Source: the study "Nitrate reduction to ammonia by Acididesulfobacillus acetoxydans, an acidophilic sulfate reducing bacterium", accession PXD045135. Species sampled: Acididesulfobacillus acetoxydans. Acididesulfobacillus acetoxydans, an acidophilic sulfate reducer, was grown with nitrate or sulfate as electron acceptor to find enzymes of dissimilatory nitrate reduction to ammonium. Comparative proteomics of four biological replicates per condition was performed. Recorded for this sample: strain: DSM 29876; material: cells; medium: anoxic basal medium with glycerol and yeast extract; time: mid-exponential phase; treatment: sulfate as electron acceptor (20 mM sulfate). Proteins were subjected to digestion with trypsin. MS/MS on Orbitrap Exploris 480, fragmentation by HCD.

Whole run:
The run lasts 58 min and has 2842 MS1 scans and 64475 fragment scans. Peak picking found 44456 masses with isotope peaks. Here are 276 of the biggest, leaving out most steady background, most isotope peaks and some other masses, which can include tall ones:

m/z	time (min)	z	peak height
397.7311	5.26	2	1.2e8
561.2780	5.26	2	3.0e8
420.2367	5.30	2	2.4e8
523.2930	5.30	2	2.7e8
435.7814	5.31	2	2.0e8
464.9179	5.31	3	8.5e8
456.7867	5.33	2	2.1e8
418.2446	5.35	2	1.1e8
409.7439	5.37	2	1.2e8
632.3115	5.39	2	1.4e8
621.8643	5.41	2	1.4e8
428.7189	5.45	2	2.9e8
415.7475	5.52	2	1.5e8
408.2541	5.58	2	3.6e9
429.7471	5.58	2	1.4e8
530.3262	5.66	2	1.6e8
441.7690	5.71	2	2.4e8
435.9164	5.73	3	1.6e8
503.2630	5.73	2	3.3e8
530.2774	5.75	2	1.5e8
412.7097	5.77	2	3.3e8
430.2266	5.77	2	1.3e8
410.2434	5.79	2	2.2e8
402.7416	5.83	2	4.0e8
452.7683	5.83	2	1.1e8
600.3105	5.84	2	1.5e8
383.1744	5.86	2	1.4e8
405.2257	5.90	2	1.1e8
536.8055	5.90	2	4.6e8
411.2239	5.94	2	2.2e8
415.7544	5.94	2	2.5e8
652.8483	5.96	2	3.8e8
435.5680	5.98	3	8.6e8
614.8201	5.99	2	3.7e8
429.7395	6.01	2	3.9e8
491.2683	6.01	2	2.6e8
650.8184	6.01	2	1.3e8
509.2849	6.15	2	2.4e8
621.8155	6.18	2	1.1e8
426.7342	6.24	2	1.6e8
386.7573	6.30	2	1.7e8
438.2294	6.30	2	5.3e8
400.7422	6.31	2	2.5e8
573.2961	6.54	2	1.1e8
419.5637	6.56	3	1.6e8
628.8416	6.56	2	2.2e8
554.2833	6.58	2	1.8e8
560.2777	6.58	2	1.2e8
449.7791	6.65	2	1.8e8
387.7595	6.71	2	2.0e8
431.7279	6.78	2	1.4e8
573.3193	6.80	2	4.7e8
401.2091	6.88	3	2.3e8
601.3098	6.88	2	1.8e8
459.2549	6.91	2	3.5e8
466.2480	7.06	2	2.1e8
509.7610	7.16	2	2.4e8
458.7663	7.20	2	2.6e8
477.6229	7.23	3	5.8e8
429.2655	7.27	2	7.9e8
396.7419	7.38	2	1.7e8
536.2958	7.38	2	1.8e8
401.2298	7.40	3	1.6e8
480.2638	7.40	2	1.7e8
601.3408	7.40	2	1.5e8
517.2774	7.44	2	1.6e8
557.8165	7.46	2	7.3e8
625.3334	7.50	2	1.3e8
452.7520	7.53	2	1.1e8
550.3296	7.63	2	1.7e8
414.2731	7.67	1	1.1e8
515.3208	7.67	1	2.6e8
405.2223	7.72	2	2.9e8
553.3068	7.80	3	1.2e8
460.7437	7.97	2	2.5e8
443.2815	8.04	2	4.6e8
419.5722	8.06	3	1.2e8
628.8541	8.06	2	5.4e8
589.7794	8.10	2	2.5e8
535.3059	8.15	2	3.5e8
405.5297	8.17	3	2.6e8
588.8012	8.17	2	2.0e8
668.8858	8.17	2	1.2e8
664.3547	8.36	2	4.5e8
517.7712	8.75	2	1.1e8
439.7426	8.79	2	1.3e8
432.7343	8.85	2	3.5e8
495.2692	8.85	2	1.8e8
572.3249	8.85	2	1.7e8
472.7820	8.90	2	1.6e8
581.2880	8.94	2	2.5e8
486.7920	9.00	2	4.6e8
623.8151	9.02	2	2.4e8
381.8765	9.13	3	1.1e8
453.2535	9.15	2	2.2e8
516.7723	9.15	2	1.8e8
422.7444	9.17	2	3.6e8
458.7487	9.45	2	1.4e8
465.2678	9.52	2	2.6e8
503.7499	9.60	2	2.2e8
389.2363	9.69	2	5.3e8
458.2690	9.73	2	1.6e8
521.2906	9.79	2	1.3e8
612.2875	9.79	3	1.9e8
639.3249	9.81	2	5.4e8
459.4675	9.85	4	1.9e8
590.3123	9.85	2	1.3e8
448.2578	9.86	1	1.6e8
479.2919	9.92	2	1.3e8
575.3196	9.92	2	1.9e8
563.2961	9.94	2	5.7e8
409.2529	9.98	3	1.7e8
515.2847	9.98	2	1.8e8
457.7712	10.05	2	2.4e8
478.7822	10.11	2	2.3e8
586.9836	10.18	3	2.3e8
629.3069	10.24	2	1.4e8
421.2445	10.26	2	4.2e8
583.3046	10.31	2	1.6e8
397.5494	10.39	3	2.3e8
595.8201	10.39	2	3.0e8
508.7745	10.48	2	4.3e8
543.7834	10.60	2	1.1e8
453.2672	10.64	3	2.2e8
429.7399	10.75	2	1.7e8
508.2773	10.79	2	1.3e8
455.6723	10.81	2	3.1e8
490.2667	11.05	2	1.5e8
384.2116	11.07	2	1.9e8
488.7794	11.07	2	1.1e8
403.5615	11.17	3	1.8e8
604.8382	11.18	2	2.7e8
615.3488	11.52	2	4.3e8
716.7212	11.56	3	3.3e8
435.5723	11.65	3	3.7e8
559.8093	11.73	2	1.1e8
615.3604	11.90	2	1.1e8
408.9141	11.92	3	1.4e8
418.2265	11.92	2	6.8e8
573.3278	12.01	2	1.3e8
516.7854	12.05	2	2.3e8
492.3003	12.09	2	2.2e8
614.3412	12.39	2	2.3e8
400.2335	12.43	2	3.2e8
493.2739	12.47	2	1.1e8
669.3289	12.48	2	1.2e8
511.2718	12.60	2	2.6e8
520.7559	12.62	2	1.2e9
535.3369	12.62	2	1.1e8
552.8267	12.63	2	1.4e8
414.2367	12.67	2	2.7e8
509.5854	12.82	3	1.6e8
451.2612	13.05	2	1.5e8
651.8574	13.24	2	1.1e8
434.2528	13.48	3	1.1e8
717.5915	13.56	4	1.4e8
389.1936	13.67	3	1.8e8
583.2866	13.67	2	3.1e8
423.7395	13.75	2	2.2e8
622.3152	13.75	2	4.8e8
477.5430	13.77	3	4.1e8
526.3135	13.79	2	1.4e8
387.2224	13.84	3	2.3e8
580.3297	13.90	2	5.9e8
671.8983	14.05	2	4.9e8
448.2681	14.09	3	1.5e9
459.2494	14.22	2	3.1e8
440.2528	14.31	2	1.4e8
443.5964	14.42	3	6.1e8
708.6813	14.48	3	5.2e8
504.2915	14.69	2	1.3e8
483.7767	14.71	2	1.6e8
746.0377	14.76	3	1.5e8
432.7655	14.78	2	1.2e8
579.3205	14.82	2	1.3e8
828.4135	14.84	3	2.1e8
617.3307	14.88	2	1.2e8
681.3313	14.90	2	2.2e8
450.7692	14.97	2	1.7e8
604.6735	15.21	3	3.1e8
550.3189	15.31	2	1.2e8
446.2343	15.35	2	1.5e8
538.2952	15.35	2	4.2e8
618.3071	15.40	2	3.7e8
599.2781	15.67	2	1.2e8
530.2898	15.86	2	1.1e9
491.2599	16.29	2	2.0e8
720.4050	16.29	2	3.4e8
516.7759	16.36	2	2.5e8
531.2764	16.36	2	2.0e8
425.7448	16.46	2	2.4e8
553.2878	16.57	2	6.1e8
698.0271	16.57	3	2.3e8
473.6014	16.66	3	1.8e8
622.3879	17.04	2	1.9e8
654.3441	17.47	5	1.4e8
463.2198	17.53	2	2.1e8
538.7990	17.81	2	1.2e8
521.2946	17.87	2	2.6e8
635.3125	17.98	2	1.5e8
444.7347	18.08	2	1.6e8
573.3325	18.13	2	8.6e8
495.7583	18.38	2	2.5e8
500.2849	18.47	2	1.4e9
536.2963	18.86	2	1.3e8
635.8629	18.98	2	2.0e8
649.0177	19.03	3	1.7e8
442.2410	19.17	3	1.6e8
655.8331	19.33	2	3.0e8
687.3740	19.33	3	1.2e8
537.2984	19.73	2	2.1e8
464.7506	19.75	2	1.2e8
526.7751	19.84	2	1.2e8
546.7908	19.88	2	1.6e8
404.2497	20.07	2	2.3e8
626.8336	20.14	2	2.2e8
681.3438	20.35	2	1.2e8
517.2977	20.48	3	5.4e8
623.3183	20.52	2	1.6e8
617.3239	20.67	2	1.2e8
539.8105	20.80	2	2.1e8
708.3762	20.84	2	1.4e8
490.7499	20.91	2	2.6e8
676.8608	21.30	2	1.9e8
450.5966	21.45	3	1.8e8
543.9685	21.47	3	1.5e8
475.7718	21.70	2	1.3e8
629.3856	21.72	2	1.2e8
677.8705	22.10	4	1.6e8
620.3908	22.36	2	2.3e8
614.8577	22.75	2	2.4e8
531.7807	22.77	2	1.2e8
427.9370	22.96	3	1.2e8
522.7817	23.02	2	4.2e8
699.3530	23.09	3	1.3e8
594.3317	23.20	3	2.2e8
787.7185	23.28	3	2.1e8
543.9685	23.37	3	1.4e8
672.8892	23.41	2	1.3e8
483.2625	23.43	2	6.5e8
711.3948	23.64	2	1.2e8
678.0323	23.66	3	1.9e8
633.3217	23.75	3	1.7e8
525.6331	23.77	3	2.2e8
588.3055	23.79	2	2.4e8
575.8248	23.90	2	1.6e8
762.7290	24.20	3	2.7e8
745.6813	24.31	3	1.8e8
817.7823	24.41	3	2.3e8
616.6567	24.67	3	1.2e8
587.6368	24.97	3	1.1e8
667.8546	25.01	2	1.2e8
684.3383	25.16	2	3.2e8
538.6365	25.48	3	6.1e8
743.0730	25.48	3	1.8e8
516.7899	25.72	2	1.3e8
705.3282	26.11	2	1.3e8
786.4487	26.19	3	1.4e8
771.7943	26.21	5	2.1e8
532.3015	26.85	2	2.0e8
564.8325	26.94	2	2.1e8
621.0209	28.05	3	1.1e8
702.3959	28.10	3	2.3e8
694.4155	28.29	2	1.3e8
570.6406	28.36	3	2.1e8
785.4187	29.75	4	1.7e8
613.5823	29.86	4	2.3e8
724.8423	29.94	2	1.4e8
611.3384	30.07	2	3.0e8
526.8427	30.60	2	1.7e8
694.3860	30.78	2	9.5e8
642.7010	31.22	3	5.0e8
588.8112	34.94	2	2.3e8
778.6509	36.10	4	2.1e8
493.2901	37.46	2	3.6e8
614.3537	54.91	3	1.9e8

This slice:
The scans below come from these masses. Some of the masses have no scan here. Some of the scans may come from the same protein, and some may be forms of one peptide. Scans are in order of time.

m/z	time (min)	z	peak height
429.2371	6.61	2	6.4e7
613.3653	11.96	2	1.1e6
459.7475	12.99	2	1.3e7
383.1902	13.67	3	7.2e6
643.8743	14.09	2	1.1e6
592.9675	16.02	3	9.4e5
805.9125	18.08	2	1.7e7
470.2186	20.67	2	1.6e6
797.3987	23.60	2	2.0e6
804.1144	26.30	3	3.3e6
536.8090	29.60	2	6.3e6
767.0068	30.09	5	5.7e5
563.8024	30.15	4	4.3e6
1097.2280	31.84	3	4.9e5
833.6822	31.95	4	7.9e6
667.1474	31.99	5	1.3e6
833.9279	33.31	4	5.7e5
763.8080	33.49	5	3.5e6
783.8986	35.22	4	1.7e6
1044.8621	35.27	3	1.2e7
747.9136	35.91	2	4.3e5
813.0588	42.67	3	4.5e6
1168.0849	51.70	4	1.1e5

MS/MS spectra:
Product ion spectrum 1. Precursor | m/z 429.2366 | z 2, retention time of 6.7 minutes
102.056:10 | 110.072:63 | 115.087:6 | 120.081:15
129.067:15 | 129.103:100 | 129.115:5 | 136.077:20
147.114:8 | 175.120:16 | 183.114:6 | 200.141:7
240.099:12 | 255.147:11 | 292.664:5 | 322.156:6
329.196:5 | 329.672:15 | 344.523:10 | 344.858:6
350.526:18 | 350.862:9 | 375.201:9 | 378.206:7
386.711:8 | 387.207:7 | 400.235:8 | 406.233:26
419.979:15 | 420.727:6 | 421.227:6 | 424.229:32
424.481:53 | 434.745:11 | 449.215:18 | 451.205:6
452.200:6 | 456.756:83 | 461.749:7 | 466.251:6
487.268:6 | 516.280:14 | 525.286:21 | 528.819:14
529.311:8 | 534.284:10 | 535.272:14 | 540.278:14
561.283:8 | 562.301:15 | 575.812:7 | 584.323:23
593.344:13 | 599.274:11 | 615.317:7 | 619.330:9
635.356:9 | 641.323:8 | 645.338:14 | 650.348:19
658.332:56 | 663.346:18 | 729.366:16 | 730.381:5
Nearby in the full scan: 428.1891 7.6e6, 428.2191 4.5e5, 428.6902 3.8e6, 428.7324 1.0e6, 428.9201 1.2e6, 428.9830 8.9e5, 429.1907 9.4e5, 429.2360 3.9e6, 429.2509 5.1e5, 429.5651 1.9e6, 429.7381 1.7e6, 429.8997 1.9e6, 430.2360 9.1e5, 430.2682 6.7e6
First choice: KAPWNNK - strong, 90%
Source protein: Heme-binding protein A (DEACI_2838, A0A8S0Y3K4)
Ion assignments:
- y1, 147.114
- y3, 375.201
- y4, 561.283
- y5, 658.332
- y5++, 329.672
- y6, 729.366
- b2, 200.141
- y1-H2O, 129.103
- b2-NH3, 183.114
- b4-NH3, 466.251
- parent-NH3++, 420.727
Likely interfering peptide: YRELTHTARPSGAPR, 4+, precursor 428.73. Ions: y1 175.120, y4 400.235, b3 449.215, y5 487.268, b4 562.301, y6 584.323

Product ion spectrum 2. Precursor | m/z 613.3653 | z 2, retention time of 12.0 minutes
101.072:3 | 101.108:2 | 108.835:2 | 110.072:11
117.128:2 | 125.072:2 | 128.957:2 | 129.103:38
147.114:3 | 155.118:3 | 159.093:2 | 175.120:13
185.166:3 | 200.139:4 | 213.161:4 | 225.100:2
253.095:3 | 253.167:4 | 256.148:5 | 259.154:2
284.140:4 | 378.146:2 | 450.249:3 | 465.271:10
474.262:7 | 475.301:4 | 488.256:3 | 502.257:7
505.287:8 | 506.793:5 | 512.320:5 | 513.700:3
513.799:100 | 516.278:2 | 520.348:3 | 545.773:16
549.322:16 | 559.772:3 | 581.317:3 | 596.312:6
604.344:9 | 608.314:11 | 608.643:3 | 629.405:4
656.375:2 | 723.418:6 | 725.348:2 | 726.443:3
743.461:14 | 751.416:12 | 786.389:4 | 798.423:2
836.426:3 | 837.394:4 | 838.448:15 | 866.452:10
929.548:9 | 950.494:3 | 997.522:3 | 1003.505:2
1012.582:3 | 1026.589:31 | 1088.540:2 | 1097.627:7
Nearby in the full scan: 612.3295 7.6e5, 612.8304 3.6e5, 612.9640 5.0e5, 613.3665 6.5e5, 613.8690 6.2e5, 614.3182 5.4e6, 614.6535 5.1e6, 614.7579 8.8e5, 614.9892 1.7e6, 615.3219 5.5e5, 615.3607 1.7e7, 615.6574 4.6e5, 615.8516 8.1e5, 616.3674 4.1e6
Relative to scan 1, the neutral mass is about 368.26 Da heavier. Shared peaks include scan 1's b2. Moved by the same mass, divided by the ion's charge: that scan's y3 to 743.461 (y6 here), y4 to 929.548 (y7 here), y5 to 1026.589 (y8 here), y5++ to 513.799 (y8++ here), y6 to 1097.627 (y9 here).
First choice: KAPWNNKLVR - very strong, 99%
Source protein: Heme-binding protein A (DEACI_2838, A0A8S0Y3K4)
Ion assignments:
- y1, 175.120
- y5, 629.405
- y6, 743.461
- y7, 929.548
- y7++, 465.271
- y8, 1026.589
- y8++, 513.799
- y9, 1097.627
- y9++, 549.322
- b2, 200.139
- y6-NH3, 726.443
- y8-NH3++, 505.287
- a1, 101.108
- int LV-CO, 185.166
- int LV, 213.161
- int PW-CO, 256.148
- int PW, 284.140
- imm W, 159.093
Likely interfering peptide: LRPNIEDHDFETKAR, 3+, precursor 614.32. Ions: y4 475.301, y5 604.344, b6 723.418, y6 751.416, b7 838.448, y8 1003.505

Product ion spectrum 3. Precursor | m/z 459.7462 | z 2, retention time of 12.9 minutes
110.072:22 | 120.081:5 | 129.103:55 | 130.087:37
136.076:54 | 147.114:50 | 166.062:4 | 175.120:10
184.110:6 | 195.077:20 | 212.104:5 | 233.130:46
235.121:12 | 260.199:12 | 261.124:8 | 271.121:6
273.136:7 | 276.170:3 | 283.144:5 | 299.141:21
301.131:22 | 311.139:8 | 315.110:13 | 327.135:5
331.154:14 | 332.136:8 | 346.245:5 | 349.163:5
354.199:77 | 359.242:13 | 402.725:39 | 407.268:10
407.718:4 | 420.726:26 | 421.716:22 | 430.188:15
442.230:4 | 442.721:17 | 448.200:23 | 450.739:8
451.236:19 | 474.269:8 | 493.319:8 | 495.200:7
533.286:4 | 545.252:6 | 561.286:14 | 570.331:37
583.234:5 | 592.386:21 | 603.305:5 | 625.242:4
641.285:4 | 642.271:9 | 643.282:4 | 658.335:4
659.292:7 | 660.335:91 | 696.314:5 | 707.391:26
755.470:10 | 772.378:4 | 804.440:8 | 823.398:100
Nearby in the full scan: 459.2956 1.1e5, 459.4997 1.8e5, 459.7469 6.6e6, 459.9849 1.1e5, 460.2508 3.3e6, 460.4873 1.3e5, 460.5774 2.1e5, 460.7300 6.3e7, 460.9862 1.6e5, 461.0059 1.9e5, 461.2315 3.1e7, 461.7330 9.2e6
First choice: NPHYFLK - very strong, 99%
Source protein: Heme-binding protein A (DEACI_2838, A0A8S0Y3K4)
Ion assignments:
- y1, 147.114
- y2, 260.199
- y3, 407.268
- y4, 570.331
- y5, 707.391
- y5++, 354.199
- y6, 804.440
- y6++, 402.725
- b2, 212.104
- b3, 349.163
- b5, 659.292
- b6, 772.378
- y1-H2O, 129.103
- y1-NH3, 130.087
- b2-NH3, 195.077
- b3-H2O, 331.154
- b3-NH3, 332.136
- b4-NH3, 495.200
- b5-H2O, 641.285
- b5-NH3, 642.271
- a2, 184.110
- parent-H2O++, 450.739
- parent-NH3++, 451.236
- int PH, 235.121
- int HY-CO, 273.136
- int YF-CO, 283.144
- int HY, 301.131
- int YF, 311.139
- int HYF, 448.200
- int PHYF, 545.252
- int HYFL, 561.286
- int PHYFL, 658.335
- imm H, 110.072
- imm F, 120.081
- imm Y, 136.076
Likely interfering peptide: PYGEDALR, 2+, precursor 460.73. Ions: y1 175.120, b2 261.124, y3 359.242, y4 474.269, y6 660.335, y7 823.398

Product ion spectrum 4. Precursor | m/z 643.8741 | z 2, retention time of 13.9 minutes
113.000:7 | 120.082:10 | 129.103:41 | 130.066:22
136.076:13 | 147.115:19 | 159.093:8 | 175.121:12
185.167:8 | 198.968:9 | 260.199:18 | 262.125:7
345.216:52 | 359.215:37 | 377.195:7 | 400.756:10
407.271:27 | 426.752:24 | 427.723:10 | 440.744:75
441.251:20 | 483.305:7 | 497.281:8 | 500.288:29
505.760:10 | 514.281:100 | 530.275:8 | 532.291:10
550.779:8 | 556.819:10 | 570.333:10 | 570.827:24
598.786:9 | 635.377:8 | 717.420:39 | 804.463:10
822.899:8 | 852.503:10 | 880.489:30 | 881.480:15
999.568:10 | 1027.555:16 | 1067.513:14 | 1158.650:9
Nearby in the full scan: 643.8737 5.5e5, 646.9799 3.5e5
Against scan 3, the neutral mass is about 368.26 Da heavier. Shared peaks include scan 3's y1, y2, y3 and y4. Shifted by that mass: that scan's b3 to 717.420 (b6 here), b5 to 1027.555 (b8 here).
First choice: LVRNPHYFLK - very strong, 99%
Source protein: Heme-binding protein A (DEACI_2838, A0A8S0Y3K4)
Ion assignments:
- y1, 147.115
- y2, 260.199
- y3, 407.271
- y4, 570.333
- b4, 483.305
- b6, 717.420
- b6++, 359.215
- b7, 880.489
- b7++, 440.744
- b8, 1027.555
- b8++, 514.281
- b9++, 570.827
- y1-H2O, 129.103
- b8-NH3++, 505.760
- a2, 185.167
- imm F, 120.082
- imm Y, 136.076

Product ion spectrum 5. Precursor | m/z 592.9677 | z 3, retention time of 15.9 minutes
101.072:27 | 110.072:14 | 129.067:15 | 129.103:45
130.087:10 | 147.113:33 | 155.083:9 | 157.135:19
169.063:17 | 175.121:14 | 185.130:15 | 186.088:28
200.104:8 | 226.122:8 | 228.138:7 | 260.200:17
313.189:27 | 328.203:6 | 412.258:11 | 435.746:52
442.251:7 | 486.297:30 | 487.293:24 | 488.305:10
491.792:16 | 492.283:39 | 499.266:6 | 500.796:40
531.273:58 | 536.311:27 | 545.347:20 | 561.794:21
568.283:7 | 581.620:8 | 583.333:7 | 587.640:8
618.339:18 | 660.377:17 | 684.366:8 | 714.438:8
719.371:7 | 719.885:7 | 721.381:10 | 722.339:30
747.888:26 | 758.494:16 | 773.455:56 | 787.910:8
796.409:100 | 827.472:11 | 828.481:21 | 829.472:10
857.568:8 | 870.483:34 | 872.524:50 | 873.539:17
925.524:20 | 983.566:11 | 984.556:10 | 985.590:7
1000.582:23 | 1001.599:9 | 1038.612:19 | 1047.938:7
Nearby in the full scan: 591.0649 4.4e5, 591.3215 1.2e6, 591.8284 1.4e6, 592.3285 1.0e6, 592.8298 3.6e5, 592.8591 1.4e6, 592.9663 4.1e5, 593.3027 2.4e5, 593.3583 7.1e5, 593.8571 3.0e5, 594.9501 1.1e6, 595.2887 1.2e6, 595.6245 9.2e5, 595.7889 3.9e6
First choice: GQPGAMLHDPEEIARR - strong, 90%
Source protein: 5-oxoprolinase subunit A (pxpA, A0A8S0Y1J9)
Ion assignments:
- y1, 175.121
- y7, 870.483
- y7++, 435.746
- y9++, 561.794
- y10++, 618.339
- y12++, 719.371
- y13++, 747.888
- y14++, 796.409
- y14+++, 531.273
- b2, 186.088
- y14-NH3++, 787.910
- b2-NH3, 169.063
- imm Q, 101.072
- imm H, 110.072
Likely interfering peptide: LAQVLDRELK, 2+, precursor 592.86. Ions: y1 147.113, b2 185.130, y2 260.200, b3 313.189, b4 412.258, y4 545.347, y6 773.455, y7 872.524, y8 1000.582

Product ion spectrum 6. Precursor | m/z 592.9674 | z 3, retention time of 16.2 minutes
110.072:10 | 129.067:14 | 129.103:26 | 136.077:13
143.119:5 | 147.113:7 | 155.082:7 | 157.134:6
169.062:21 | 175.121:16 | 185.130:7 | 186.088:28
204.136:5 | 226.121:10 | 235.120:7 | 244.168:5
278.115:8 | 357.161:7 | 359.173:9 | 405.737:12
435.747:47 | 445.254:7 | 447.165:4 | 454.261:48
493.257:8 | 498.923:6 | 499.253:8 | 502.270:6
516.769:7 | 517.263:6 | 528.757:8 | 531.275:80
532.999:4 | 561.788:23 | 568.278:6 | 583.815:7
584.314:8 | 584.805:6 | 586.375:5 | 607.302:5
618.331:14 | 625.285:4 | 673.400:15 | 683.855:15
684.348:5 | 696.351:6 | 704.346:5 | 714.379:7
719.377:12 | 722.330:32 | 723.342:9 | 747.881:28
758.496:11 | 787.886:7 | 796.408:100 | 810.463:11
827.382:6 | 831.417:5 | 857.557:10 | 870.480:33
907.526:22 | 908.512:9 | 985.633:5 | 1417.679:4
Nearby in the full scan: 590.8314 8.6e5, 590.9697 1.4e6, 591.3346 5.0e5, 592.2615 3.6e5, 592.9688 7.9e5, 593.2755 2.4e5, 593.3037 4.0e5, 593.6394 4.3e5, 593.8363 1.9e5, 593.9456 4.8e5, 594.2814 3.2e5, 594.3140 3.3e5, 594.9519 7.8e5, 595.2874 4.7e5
The same precursor as scan 5 and at about the same time. Recurring here: that scan's y7, y7++, y9++, y10++, y12++, y13++, y14++ and y14+++.
First choice: GQPGAMLHDPEEIARR - very strong, 99%
Source protein: 5-oxoprolinase subunit A (pxpA, A0A8S0Y1J9)
Ion assignments:
- y1, 175.121
- y7, 870.480
- y7++, 435.747
- y8++, 493.257
- y9++, 561.788
- y10++, 618.331
- y11++, 683.855
- y12++, 719.377
- y13++, 747.881
- y13+++, 498.923
- y14++, 796.408
- y14+++, 531.275
- b2, 186.088
- y14-NH3++, 787.886
- b2-NH3, 169.062
- int GA, 129.067
- int PG, 155.082
- int IA-CO, 157.134
- int IA, 185.130
- int QP, 226.121
- int PGAM, 357.161
- int PGAMLH, 607.302
- imm H, 110.072
- y13+++ 13C, 499.253

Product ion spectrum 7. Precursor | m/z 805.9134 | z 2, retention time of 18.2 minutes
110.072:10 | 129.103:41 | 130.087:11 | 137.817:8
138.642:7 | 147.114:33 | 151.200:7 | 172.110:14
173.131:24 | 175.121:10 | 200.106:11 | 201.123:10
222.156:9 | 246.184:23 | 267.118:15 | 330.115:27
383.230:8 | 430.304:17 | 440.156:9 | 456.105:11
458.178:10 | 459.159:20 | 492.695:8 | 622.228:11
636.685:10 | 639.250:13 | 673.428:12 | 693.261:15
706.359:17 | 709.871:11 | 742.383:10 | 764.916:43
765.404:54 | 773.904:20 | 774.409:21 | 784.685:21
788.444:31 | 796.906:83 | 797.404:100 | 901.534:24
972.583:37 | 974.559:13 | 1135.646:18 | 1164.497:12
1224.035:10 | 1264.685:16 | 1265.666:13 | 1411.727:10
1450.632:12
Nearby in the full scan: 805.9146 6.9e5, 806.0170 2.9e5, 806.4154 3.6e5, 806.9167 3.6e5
First choice: QAM(ox)EYAIDKDALVK - very strong, 99%
Source protein: Heme-binding protein A (DEACI_2838, A0A8S0Y3K4)
Ion assignments:
- y1, 147.114
- y2, 246.184
- y4, 430.304
- y6, 673.428
- y8, 901.534
- y9, 972.583
- y10, 1135.646
- y11, 1264.685
- y12, 1411.727
- y12++, 706.359
- b2, 200.106
- b5, 639.250
- y1-H2O, 129.103
- y1-NH3, 130.087
- b3-NH3, 330.115
- b4-H2O, 458.178
- b4-NH3, 459.159
- b5-NH3, 622.228
- b6-NH3, 693.261
- b10-NH3, 1164.497
- a2, 172.110
- parent-H2O++, 796.906
- parent-NH3++, 797.404
- int M(ox)EY, 440.156

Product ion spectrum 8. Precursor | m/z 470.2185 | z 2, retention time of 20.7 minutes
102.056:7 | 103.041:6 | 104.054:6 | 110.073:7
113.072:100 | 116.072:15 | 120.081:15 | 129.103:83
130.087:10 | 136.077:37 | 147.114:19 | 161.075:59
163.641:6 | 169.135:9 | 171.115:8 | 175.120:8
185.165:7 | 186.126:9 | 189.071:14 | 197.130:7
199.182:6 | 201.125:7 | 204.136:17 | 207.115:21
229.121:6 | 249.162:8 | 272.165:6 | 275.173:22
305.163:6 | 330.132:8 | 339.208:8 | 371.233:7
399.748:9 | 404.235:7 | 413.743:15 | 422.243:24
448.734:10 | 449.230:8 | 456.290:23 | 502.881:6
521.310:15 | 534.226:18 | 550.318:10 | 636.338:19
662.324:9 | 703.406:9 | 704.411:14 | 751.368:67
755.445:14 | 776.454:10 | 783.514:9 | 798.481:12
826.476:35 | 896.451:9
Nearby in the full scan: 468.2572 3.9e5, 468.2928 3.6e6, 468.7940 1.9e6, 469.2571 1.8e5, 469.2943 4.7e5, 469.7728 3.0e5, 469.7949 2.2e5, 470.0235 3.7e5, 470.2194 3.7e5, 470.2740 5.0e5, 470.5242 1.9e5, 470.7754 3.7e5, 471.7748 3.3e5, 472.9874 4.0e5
First choice: GMDDVFAGK - very strong, 99%
Source protein: Heme-binding protein A (DEACI_2838, A0A8S0Y3K4)
Ion assignments:
- y1, 147.114
- y2, 204.136
- y3, 275.173
- y4, 422.243
- y5, 521.310
- y6, 636.338
- y7, 751.368
- b2, 189.071
- y1-H2O, 129.103
- y1-NH3, 130.087
- y2-H2O, 186.126
- y4-H2O, 404.235
- a2, 161.075
- int DDV, 330.132
- imm M, 104.054
- imm F, 120.081

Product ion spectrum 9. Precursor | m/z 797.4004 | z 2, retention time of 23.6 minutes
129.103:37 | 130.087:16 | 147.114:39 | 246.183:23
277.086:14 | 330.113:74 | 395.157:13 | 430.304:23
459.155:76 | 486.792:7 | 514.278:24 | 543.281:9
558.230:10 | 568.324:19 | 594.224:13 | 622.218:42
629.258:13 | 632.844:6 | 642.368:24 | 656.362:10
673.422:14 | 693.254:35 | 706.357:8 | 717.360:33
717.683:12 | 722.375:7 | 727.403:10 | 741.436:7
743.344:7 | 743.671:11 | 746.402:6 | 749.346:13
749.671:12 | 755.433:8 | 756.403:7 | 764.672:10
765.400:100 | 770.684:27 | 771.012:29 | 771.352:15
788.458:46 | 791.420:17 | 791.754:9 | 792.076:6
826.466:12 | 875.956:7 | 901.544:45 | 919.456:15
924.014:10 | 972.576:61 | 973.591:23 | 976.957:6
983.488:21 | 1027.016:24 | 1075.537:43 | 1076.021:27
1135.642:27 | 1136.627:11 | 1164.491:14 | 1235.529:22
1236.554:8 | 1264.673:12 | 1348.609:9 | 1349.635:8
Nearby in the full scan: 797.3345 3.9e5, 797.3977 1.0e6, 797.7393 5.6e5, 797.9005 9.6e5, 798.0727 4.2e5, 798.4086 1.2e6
Against scan 7, the neutral mass is about 17.03 Da lighter. Recurring here: that scan's y2, y4, y6, y8, y9, y10, y11 and y12++. Moved by the same mass: that scan's b5 to 622.218.
First choice: (pyro)-QAM(ox)EYAIDKDALVK - very strong, 99%
Source protein: Heme-binding protein A (DEACI_2838, A0A8S0Y3K4)
Ion assignments:
- y1, 147.114
- y2, 246.183
- y4, 430.304
- y6, 673.422
- y7, 788.458
- y8, 901.544
- y9, 972.576
- y9++, 486.792
- y10, 1135.642
- y10++, 568.324
- y11, 1264.673
- y11++, 632.844
- y12++, 706.357
- b3, 330.113
- b4, 459.155
- b5, 622.218
- b6, 693.254
- b10, 1164.491
- b11, 1235.529
- b12, 1348.609
- y1-H2O, 129.103
- y1-NH3, 130.087
- b4-CH4SO, 395.157
- b6-CH4SO, 629.258
- a5, 594.224
- parent-CH4SO++, 765.400
- int M(ox)E, 277.086

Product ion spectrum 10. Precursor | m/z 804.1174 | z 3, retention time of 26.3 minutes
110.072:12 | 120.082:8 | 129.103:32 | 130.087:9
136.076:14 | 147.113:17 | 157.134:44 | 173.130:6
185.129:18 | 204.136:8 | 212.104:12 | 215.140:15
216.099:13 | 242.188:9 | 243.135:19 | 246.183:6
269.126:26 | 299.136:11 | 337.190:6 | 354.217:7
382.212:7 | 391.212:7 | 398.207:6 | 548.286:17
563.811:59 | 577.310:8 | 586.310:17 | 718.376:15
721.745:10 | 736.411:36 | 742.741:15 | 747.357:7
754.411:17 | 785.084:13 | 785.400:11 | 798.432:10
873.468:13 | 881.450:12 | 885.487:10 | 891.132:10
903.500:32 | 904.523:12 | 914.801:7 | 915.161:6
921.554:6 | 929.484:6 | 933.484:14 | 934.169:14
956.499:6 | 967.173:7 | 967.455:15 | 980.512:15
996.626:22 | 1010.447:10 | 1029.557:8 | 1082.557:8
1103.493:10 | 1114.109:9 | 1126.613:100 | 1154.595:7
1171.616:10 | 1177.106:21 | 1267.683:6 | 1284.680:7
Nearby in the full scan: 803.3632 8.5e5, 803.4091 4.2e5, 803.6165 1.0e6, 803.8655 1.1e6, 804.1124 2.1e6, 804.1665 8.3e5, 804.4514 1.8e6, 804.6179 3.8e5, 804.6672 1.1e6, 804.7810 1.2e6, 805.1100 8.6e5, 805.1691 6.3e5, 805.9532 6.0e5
First choice: ELLKQAGYPNGLPGVHPMVYVK - strong, 90%
Source protein: Heme-binding protein A (DEACI_2838, A0A8S0Y3K4)
Ion assignments:
- y1, 147.113
- y2, 246.183
- y6, 736.411
- y7, 873.468
- y9, 1029.557
- y10, 1126.613
- y10++, 563.811
- y14++, 754.411
- b2, 243.135
- b8, 903.500
- b11, 1171.616
- b11++, 586.310
- y1-H2O, 129.103
- y1-NH3, 130.087
- b8-H2O, 885.487
- b11-NH3, 1154.595
- b11-H2O++, 577.310
- b12-NH3, 1267.683
- a2, 215.140
- parent-NH3+++, 798.432
- int PN, 212.104
- int LK, 242.188
- int PNG, 269.126
- int PNGL, 382.212
- int PGVH, 391.212
- imm H, 110.072
- imm Y, 136.076

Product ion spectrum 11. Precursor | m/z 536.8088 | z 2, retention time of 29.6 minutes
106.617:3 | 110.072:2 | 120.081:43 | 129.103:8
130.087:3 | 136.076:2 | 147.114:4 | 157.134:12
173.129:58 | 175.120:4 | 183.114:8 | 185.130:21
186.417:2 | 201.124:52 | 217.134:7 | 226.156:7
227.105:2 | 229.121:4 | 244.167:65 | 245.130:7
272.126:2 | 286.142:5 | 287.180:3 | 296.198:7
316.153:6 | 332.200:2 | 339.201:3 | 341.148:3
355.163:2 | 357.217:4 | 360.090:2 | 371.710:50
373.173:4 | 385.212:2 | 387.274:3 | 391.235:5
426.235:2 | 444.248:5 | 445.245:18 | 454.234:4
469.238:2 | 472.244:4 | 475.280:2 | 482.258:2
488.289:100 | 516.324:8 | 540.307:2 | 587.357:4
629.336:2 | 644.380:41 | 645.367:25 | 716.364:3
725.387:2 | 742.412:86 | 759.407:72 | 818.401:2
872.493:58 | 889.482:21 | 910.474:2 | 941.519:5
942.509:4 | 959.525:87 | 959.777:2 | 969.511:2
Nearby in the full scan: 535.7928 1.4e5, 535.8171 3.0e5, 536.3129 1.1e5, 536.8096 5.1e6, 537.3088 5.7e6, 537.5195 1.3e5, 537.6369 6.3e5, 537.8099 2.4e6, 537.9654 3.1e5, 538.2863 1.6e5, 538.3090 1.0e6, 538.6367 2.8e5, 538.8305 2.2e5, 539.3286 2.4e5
First choice: ISLDGVPFPK - very strong, 99%
Source protein: Heme-binding protein A (DEACI_2838, A0A8S0Y3K4)
Ion assignments:
- y1, 147.114
- y2, 244.167
- y3, 391.235
- y4, 488.289
- y5, 587.357
- y6, 644.380
- y7, 759.407
- y8, 872.493
- y9, 959.525
- b2, 201.124
- y1-H2O, 129.103
- y1-NH3, 130.087
- y2-H2O, 226.156
- y9-H2O, 941.519
- b2-H2O, 183.114
- b3-H2O, 296.198
- a2, 173.129
- int PF-CO, 217.134
- int LD, 229.121
- int PF, 245.130
- int DGV, 272.126
- int LDG, 286.142
- int SLD, 316.153
- int SLDG, 373.173
- int LDGV, 385.212
- imm F, 120.081
Likely interfering peptide: LAFPEELVR, 2+, precursor 537.31. Ions: y1 175.120, b2 185.130, b3 332.200, y3 387.274, y6 742.412, y7 889.482

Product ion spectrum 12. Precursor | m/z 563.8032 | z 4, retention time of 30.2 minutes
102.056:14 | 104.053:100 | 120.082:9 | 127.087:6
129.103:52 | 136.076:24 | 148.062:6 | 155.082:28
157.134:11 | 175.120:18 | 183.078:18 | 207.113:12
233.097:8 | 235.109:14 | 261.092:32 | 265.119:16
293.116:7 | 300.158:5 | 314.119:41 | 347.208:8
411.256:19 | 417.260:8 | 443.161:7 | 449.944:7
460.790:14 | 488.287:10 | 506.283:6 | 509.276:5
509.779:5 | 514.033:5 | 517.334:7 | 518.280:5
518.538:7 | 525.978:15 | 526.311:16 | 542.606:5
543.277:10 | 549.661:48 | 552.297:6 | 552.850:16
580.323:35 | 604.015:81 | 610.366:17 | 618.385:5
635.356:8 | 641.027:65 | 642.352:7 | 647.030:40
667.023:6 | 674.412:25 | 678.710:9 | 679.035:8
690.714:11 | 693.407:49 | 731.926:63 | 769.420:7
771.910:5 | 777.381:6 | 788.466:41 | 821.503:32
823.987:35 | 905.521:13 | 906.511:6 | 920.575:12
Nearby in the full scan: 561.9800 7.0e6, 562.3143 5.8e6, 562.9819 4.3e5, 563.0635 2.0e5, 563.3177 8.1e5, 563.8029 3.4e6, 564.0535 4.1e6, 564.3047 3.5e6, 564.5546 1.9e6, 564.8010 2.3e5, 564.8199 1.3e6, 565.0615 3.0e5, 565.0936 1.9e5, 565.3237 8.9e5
First choice: (pyro)-QAMEYAIDKDALVKLYNKR - very strong, 99%
Source protein: Heme-binding protein A (DEACI_2838, A0A8S0Y3K4)
Ion assignments:
- y1, 175.120
- y3, 417.260
- y4, 580.323
- y5, 693.407
- y5++, 347.208
- y6, 821.503
- y6++, 411.256
- y7, 920.575
- y7++, 460.790
- y8++, 517.334
- y9++, 552.850
- y10++, 610.366
- y11++, 674.412
- y11+++, 449.944
- y12++, 731.926
- y12+++, 488.287
- y13++, 788.466
- y13+++, 525.978
- y14++, 823.987
- y14+++, 549.661
- y15++, 905.521
- y15+++, 604.015
- y16+++, 647.030
- y17+++, 690.714
- b2, 183.078
- b3, 314.119
- b4, 443.161
- a2, 155.082
- int YA-CO, 207.113
- int ME-CO, 233.097
- int YA, 235.109
- int ME, 261.092
- int EY-CO, 265.119
- int EY, 293.116
- int AID, 300.158
- imm E, 102.056
- imm M, 104.053
- imm Y, 136.076
- y13+++ 13C, 526.311

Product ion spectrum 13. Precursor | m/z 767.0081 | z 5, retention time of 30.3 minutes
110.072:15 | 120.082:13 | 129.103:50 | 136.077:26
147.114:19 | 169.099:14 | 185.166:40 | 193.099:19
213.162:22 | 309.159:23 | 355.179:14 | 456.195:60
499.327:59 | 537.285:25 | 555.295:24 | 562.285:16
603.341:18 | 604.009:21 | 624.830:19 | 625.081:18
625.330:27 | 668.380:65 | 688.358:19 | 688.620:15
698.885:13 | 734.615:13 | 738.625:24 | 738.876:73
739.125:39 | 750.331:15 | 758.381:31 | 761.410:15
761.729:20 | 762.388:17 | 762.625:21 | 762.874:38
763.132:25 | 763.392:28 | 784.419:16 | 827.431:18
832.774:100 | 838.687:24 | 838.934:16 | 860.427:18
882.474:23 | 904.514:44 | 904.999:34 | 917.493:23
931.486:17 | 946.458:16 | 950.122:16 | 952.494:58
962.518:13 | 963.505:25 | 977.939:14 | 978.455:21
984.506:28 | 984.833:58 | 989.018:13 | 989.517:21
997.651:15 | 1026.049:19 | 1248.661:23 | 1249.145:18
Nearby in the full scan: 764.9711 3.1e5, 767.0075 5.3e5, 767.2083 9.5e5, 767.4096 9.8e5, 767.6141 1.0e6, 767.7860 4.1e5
First choice: IVPAWSILPPNM(ox)PGYQENPSGYKYDPAKAKELLK - weak, 60%; something unlisted - weak, 40%
Source protein: Heme-binding protein A (DEACI_2838, A0A8S0Y3K4), if the peptide is right
Ion assignments:
- y1, 147.114
- y9, 997.651
- y9++, 499.327
- y16++, 904.514
- y16+++, 603.341
- y18++, 1026.049
- y22++, 1248.661
- y22+++, 832.774
- y26+++, 984.506
- b2, 213.162
- y1-H2O, 129.103
- a2, 185.166
- int PPN, 309.159
- int PAW, 355.179
- int PPNM(ox), 456.195
- int PAWSI, 555.295
- int PAWSIL, 668.380
- imm Y, 136.077
- y26+++ 13C, 984.833

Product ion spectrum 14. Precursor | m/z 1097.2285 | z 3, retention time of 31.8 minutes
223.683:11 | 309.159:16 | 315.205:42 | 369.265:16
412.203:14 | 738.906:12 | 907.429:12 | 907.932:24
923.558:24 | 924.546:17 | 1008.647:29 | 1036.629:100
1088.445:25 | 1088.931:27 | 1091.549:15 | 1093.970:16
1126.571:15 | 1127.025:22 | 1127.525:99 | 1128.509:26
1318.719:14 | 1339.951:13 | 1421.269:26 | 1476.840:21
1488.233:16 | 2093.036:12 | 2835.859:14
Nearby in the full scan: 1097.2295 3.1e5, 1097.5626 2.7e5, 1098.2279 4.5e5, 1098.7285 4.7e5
First choice: RIVPAWSILPPN(deam)MPGYQENPSGYKYDPAK - very weak, 35%; RIVPAWSILPPNMPGYQENPSGYKYDPAK via the M+1 peak - very weak, 15%; something unlisted - weak, 50%
The extra dalton could be deamidation or an isotope peak.
Source protein: Heme-binding protein A (DEACI_2838, A0A8S0Y3K4), if the peptide is right
Ion assignments, taking the likeliest candidate:
- y3, 315.205
- y16++, 907.429
- y20++, 1127.525
- b3, 369.265
- b8, 923.558
- b9, 1036.629
- b13, 1476.840
- b13++, 738.906
- b26++, 1488.233
- a9, 1008.647
- parent-NH3+++, 1091.549
- y16++ 13C, 907.932

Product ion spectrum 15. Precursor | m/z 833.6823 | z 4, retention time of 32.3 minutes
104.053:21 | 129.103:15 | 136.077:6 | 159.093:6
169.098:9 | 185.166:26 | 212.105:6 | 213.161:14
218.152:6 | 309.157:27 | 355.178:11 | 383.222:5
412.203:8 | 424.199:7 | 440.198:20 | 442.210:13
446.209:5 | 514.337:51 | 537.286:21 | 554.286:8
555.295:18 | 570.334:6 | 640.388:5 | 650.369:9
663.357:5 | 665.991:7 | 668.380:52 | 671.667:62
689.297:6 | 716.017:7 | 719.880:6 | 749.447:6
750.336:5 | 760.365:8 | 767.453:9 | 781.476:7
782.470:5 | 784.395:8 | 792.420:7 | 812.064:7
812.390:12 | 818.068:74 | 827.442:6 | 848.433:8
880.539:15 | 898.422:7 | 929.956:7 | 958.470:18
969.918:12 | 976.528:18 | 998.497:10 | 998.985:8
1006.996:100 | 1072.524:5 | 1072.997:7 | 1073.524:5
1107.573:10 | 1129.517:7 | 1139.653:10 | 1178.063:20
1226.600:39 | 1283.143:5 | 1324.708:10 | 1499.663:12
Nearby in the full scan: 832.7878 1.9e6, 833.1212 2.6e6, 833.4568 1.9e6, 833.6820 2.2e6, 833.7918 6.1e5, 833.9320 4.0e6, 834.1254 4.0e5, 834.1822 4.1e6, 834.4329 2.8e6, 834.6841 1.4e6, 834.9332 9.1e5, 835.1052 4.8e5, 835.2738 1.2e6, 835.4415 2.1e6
First choice: IVPAWSILPPNMPGYQENPSGYKYDPAKAK - very strong, 99%
Source protein: Heme-binding protein A (DEACI_2838, A0A8S0Y3K4)
Ion assignments:
- y2, 218.152
- y5, 514.337
- y7, 792.420
- y12, 1324.708
- y13++, 719.880
- y14++, 784.395
- y15++, 848.433
- y16++, 929.956
- y17++, 958.470
- y18++, 1006.996
- y18+++, 671.667
- y19++, 1072.524
- y20++, 1129.517
- y21++, 1178.063
- y22++, 1226.600
- y22+++, 818.068
- y23++, 1283.143
- y29+++, 1073.524
- b2, 213.161
- b7, 767.453
- b8, 880.539
- y1-H2O, 129.103
- y18-NH3++, 998.497
- b7-H2O, 749.447
- a2, 185.166
- int PA, 169.098
- int PN, 212.105
- int PPN, 309.157
- int PAW, 355.178
- int PPNM, 440.198
- int PAWS, 442.210
- int PGYQ, 446.209
- int PAWSI, 555.295
- int PAWSIL, 668.380
- int PGYQEN, 689.297
- imm M, 104.053
- imm Y, 136.077
- imm W, 159.093

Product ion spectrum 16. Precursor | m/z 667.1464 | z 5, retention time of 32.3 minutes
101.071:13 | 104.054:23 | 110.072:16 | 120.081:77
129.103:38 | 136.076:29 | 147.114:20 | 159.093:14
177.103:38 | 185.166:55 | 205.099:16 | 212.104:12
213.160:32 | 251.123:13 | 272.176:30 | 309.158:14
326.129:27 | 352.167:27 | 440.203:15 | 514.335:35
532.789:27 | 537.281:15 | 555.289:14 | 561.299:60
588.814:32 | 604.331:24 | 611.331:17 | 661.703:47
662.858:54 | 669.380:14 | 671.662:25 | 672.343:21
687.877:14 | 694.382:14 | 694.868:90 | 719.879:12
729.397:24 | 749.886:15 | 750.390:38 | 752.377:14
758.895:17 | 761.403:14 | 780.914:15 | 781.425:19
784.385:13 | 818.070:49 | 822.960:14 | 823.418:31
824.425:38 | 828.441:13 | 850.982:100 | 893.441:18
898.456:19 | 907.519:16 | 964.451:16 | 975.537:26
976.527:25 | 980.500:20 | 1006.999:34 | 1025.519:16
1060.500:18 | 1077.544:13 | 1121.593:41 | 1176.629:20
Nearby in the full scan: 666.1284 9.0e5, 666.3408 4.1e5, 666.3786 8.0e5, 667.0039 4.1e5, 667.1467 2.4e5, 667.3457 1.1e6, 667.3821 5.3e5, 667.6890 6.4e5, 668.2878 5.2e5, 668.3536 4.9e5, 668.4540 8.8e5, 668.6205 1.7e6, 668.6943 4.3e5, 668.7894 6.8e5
The same neutral mass as scan 15, at another charge and at about the same time. The peaks in common include scan 15's b2, y5, y13++, y14++, y18++, y18+++ and y22+++.
First choice: IVPAWSILPPNMPGYQENPSGYKYDPAKAK - strong, 90%
Source protein: Heme-binding protein A (DEACI_2838, A0A8S0Y3K4)
Ion assignments:
- y1, 147.114
- y5, 514.335
- y12++, 662.858
- y13++, 719.879
- y14++, 784.385
- y18++, 1006.999
- y18+++, 671.662
- y22+++, 818.070
- y24+++, 893.441
- b2, 213.160
- y1-H2O, 129.103
- a2, 185.166
- int PPN, 309.158
- imm Q, 101.071
- imm M, 104.054
- imm Y, 136.076
- imm W, 159.093
Likely interfering peptide: MGHIELAAPVSHIWYFK, 3+, precursor 667.01. Ions: b3 326.129, b7 752.377, b8 823.418, y7 980.500, y9 1176.629

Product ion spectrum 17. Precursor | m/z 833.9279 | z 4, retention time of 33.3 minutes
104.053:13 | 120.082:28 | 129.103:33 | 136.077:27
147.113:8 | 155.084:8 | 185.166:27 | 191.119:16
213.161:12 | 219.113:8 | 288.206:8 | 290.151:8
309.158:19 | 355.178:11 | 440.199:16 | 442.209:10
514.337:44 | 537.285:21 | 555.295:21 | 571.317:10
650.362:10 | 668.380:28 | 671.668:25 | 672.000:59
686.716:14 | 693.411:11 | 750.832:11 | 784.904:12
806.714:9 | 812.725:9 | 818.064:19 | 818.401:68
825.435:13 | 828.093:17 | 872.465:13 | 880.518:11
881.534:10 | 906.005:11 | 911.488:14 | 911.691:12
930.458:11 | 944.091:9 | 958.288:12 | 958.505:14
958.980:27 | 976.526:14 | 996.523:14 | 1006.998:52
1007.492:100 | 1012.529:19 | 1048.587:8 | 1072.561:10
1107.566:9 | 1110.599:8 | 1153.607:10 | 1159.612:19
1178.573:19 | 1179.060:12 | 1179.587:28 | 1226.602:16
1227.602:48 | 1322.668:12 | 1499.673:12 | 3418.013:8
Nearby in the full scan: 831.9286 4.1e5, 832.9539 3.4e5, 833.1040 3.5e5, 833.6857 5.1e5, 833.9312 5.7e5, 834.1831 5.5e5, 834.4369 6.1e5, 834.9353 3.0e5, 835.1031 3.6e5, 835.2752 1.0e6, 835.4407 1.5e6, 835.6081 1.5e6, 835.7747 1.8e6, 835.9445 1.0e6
First choice: IVPAWSILPPNMPGYQEN(deam)PSGYKYDPAKAK - weak, 45%; IVPAWSILPPNMPGYQ(deam)ENPSGYKYDPAKAK - very weak, 5%; something unlisted - weak, 50%
The fragments leave the site open.
Source protein: Heme-binding protein A (DEACI_2838, A0A8S0Y3K4), if the peptide is right
Ion assignments, taking the likeliest candidate:
- y1, 147.113
- y5, 514.337
- y14++, 784.904
- y16++, 930.458
- y17++, 958.980
- y18++, 1007.492
- y18+++, 672.000
- y21++, 1178.573
- y22+++, 818.401
- b2, 213.161
- b8, 880.518
- y1-H2O, 129.103
- a2, 185.166
- int PPN, 309.158
- int PAW, 355.178
- int PPNM, 440.199
- int PAWSI, 555.295
- int PAWSIL, 668.380
- imm M, 104.053
- imm Y, 136.077

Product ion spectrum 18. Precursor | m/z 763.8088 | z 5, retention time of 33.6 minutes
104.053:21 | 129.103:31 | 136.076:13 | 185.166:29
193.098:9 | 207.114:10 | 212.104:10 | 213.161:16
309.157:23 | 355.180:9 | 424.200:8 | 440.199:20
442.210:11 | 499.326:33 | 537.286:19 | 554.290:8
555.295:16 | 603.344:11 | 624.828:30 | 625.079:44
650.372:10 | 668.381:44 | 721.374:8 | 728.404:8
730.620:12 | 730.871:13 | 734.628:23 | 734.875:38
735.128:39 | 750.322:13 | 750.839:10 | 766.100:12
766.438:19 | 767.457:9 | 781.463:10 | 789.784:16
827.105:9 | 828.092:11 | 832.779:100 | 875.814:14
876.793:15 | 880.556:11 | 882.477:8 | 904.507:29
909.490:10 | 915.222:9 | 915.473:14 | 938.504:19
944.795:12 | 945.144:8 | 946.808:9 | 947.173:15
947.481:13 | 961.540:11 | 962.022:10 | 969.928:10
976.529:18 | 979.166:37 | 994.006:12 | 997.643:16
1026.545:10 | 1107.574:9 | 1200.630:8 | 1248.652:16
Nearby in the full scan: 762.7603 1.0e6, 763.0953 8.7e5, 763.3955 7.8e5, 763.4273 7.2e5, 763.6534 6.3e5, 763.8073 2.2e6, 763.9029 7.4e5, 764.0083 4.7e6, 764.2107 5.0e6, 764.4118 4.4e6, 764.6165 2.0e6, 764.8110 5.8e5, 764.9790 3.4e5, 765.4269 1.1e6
Relative to scan 15, this peptide measures about 483.31 Da heavier. Shared peaks include scan 15's b2 and b7. Moved by the same mass, divided by the ion's charge: that scan's y5 to 997.643 (y9 here), y13++ to 961.540 (y17++ here), y18++ to 1248.652 (y22++ here), y18+++ to 832.779 (y22+++ here), y22+++ to 979.166 (y26+++ here).
First choice: IVPAWSILPPNMPGYQENPSGYKYDPAKAKELLK - weak, 60%; something unlisted - weak, 40%
Source protein: Heme-binding protein A (DEACI_2838, A0A8S0Y3K4), if the peptide is right
Ion assignments:
- y9, 997.643
- y9++, 499.326
- y16++, 904.507
- y16+++, 603.344
- y17++, 961.540
- y22++, 1248.652
- y22+++, 832.779
- y25+++, 946.808
- y26+++, 979.166
- y32^5, 721.374
- b2, 213.161
- b7, 767.457
- y1-H2O, 129.103
- a2, 185.166
- int PPN, 309.157
- int PAW, 355.180
- int PPNM, 440.199
- int PAWS, 442.210
- int PAWSI, 555.295
- int PAWSIL, 668.381
- imm M, 104.053
- imm Y, 136.076

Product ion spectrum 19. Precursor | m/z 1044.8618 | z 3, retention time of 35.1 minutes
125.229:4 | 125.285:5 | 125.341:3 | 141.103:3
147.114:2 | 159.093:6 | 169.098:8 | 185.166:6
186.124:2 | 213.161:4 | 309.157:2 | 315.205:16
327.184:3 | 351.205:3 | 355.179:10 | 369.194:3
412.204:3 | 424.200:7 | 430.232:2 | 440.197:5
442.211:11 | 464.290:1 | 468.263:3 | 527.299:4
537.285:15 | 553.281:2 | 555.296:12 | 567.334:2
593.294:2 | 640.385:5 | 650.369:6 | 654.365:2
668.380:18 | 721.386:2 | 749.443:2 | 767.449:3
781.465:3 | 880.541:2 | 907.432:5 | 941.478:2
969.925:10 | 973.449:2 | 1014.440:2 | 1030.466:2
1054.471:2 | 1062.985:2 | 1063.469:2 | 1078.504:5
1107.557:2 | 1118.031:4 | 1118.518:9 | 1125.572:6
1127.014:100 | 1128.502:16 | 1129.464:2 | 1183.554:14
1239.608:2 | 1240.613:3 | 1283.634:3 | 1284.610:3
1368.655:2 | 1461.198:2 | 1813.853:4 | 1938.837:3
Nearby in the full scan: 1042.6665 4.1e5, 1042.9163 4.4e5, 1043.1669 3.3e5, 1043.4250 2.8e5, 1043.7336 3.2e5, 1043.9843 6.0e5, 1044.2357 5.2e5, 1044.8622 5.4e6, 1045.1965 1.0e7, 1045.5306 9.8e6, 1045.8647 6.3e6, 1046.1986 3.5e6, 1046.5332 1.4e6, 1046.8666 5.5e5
Compared with scan 16, this peptide measures about 199.13 Da lighter. The peaks in common include scan 16's b2 and y1. Moved by the same mass, divided by the ion's charge: scan 16's y5 to 315.205 (y3 here), y18++ to 907.432 (y16++ here).
First choice: IVPAWSILPPNMPGYQENPSGYKYDPAK - very strong, 99%
Source protein: Heme-binding protein A (DEACI_2838, A0A8S0Y3K4)
Ion assignments:
- y1, 147.114
- y3, 315.205
- y4, 430.232
- y5, 593.294
- y6, 721.386
- y8, 941.478
- y10, 1125.572
- y11, 1239.608
- y12, 1368.655
- y16, 1813.853
- y16++, 907.432
- y19++, 1078.504
- y20++, 1127.014
- y21++, 1183.554
- y23++, 1283.634
- b2, 213.161
- b5, 567.334
- b6, 654.365
- b7, 767.449
- b8, 880.541
- y10-H2O, 1107.557
- y20-H2O++, 1118.031
- y20-NH3++, 1118.518
- b7-H2O, 749.443
- a2, 185.166
- int PA-CO, 141.103
- int PA, 169.098
- int PPN, 309.157
- int PAW, 355.179
- int PPNM, 440.197
- int PAWS, 442.211
- int PAWSI, 555.296
- int PAWSIL, 668.380
- imm W, 159.093
- y11 13C, 1240.613

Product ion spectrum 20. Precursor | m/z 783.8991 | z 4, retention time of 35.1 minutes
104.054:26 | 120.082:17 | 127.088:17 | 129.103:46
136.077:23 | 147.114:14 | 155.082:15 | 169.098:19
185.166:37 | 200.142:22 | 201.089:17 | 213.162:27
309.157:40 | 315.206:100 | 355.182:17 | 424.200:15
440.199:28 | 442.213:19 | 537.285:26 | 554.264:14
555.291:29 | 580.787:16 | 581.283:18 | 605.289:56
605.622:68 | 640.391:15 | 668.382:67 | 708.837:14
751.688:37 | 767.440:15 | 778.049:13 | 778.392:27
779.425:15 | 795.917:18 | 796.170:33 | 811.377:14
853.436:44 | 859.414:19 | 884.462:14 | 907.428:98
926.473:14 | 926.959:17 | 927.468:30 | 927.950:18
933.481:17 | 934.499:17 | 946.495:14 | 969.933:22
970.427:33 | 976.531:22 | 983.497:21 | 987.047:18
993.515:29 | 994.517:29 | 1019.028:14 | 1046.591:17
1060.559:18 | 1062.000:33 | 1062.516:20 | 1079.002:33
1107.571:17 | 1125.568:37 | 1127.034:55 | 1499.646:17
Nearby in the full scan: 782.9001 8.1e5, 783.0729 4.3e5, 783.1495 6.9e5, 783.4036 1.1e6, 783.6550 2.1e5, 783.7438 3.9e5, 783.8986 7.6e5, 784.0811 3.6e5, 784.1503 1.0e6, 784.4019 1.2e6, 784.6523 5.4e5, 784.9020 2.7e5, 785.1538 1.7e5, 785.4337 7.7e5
Same neutral mass as scan 19, at another charge and at about the same time. Recurring here: scan 19's b2, y1, y3, y10, y16++ and y20++.
First choice: IVPAWSILPPNMPGYQENPSGYKYDPAK - strong, 90%
Source protein: Heme-binding protein A (DEACI_2838, A0A8S0Y3K4)
Ion assignments:
- y1, 147.114
- y3, 315.206
- y7, 884.462
- y10, 1125.568
- y16++, 907.428
- y16+++, 605.289
- y20++, 1127.034
- y20+++, 751.688
- b2, 213.162
- y1-H2O, 129.103
- y2-H2O, 200.142
- a2, 185.166
- int PPN, 309.157
- int PAW, 355.182
- int PPNM, 440.199
- int PAWS, 442.213
- int PAWSIL, 668.382
- imm M, 104.054
- imm Y, 136.077
- y16+++ 13C, 605.622

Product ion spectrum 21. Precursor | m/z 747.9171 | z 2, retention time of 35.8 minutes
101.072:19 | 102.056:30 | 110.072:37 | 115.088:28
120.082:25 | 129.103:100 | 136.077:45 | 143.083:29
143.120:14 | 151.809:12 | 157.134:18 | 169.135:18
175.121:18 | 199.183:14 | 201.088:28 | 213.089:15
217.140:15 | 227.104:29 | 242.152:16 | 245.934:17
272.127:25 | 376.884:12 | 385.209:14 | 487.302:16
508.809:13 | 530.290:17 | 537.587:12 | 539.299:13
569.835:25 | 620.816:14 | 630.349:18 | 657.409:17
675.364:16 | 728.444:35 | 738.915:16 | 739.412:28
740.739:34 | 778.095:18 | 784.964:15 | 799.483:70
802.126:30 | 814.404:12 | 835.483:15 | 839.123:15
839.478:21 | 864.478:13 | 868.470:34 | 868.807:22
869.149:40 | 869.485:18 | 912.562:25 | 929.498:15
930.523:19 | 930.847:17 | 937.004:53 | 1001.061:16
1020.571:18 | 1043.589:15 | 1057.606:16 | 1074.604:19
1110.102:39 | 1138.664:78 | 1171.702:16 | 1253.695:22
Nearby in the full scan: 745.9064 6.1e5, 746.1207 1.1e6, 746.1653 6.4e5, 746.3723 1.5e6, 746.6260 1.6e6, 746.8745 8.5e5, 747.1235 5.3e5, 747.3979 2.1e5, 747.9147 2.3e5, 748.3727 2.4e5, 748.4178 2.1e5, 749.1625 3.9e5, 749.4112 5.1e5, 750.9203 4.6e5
First choice: AAVDPEIAAAVAAAVR - strong, 90%
Source protein: 5-oxoprolinase subunit A (pxpA, A0A8S0Y1J9)
Ion assignments:
- y1, 175.121
- y5, 487.302
- y7, 657.409
- y8, 728.444
- y9, 799.483
- y10, 912.562
- y12, 1138.664
- y12++, 569.835
- y13, 1253.695
- b2, 143.083
- b3, 242.152
- a2, 115.088
- parent-H2O++, 738.915
- parent-NH3++, 739.412
- int EIAA, 385.209
- imm E, 102.056

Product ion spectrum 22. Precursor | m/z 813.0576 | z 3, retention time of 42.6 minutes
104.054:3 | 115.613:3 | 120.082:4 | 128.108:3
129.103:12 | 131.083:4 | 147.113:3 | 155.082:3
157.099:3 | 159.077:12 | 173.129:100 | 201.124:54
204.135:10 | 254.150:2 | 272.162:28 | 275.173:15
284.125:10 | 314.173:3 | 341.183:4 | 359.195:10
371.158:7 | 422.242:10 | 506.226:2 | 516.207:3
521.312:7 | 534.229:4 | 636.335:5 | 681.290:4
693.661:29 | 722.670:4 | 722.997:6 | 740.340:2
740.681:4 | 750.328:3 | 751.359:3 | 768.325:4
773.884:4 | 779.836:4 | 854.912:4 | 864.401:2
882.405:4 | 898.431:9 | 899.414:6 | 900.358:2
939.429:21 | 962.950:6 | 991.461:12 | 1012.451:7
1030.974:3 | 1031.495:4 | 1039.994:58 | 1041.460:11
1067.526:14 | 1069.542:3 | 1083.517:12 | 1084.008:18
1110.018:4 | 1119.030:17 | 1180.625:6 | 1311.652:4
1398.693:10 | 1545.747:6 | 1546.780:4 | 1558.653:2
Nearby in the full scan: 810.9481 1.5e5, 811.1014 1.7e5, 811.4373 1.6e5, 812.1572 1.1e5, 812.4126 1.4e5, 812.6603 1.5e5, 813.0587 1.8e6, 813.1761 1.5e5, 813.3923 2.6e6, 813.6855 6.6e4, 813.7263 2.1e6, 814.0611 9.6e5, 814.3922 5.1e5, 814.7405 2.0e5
Relative to scan 8, this peptide measures about 1497.73 Da heavier. Recurring here: that scan's y1, y2, y3, y4, y5, y6 and y7.
First choice: SIASPGESYFSMIKGMDDVFAGK - very strong, 99%
Source protein: Heme-binding protein A (DEACI_2838, A0A8S0Y3K4)
Ion assignments:
- y1, 147.113
- y2, 204.135
- y3, 275.173
- y4, 422.242
- y5, 521.312
- y6, 636.335
- y7, 751.359
- y8, 882.405
- y9, 939.429
- y10, 1067.526
- y11, 1180.625
- y12, 1311.652
- y13, 1398.693
- y14, 1545.747
- y15++, 854.912
- y16++, 898.431
- y17++, 962.950
- y18++, 991.461
- y19++, 1039.994
- y20++, 1083.517
- y20+++, 722.670
- y21++, 1119.030
- b2, 201.124
- b3, 272.162
- b4, 359.195
- y1-H2O, 129.103
- y8-H2O, 864.401
- y19-H2O++, 1030.974
- y21-H2O++, 1110.018
- b3-H2O, 254.150
- b4-H2O, 341.183
- a2, 173.129
- int AS-CO, 131.083
- int PG, 155.082
- int AS, 159.077
- int PGE, 284.125
- int SPGE, 371.158
- int PGESYF, 681.290
- imm M, 104.054
- imm F, 120.082

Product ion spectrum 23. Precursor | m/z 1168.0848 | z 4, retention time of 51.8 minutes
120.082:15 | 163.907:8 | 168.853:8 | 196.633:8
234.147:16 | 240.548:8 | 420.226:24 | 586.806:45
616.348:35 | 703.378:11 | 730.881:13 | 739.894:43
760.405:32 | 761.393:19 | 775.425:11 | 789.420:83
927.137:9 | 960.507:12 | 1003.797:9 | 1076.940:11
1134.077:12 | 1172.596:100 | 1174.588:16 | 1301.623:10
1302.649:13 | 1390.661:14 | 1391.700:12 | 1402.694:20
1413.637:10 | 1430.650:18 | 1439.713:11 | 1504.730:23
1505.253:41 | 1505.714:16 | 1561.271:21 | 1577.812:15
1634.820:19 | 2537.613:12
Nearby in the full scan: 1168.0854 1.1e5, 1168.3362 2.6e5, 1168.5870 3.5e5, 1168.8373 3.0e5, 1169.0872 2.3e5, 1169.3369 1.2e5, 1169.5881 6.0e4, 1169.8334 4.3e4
First choice: unassigned

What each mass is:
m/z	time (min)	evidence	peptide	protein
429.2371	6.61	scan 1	KAPWNNK	Heme-binding protein A (A0A8S0Y3K4)
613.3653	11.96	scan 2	KAPWNNKLVR	Heme-binding protein A (A0A8S0Y3K4)
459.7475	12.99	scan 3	NPHYFLK	Heme-binding protein A (A0A8S0Y3K4)
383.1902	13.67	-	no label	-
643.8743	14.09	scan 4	LVRNPHYFLK	Heme-binding protein A (A0A8S0Y3K4)
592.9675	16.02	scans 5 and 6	GQPGAMLHDPEEIARR	pxpA
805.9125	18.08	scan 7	QAM(ox)EYAIDKDALVK	Heme-binding protein A (A0A8S0Y3K4)
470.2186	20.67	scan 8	GMDDVFAGK	Heme-binding protein A (A0A8S0Y3K4)
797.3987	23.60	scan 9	(pyro)-QAM(ox)EYAIDKDALVK	Heme-binding protein A (A0A8S0Y3K4)
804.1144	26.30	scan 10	ELLKQAGYPNGLPGVHPMVYVK	Heme-binding protein A (A0A8S0Y3K4)
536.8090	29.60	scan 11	ISLDGVPFPK	Heme-binding protein A (A0A8S0Y3K4)
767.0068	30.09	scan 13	IVPAWSILPPNM(ox)PGYQENPSGYKYDPAKAKELLK (uncertain)	Heme-binding protein A (A0A8S0Y3K4), if the peptide is right
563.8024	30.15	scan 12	(pyro)-QAMEYAIDKDALVKLYNKR	Heme-binding protein A (A0A8S0Y3K4)
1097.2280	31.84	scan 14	RIVPAWSILPPN(deam)MPGYQENPSGYKYDPAK (only a guess)	Heme-binding protein A (A0A8S0Y3K4), if the peptide is right
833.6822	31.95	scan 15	IVPAWSILPPNMPGYQENPSGYKYDPAKAK	Heme-binding protein A (A0A8S0Y3K4)
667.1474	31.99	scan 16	IVPAWSILPPNMPGYQENPSGYKYDPAKAK	Heme-binding protein A (A0A8S0Y3K4)
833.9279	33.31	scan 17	IVPAWSILPPNMPGYQEN(deam)PSGYKYDPAKAK (only a guess)	Heme-binding protein A (A0A8S0Y3K4), if the peptide is right
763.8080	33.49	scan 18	IVPAWSILPPNMPGYQENPSGYKYDPAKAKELLK (uncertain)	Heme-binding protein A (A0A8S0Y3K4), if the peptide is right
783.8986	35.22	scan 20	IVPAWSILPPNMPGYQENPSGYKYDPAK	Heme-binding protein A (A0A8S0Y3K4)
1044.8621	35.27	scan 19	IVPAWSILPPNMPGYQENPSGYKYDPAK	Heme-binding protein A (A0A8S0Y3K4)
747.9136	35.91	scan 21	AAVDPEIAAAVAAAVR	pxpA
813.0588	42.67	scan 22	SIASPGESYFSMIKGMDDVFAGK	Heme-binding protein A (A0A8S0Y3K4)
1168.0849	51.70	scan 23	no label	-

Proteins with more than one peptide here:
- Scans 1, 2, 3, 4, 7, 8, 9, 10, 11, 12, 15, 16, 19, 20 and 22: 12 peptides of Heme-binding protein A (DEACI_2838, A0A8S0Y3K4). These scans cover residues 145-167, 242-251, 324-404 and 426-435 of its 564 residues. Scans 13, 14, 17 and 18 may belong here too.
- Scans 5, 6 and 21: 2 peptides of 5-oxoprolinase subunit A (pxpA, A0A8S0Y1J9). These scans cover residues 118-133 and 180-195 of its 250 residues.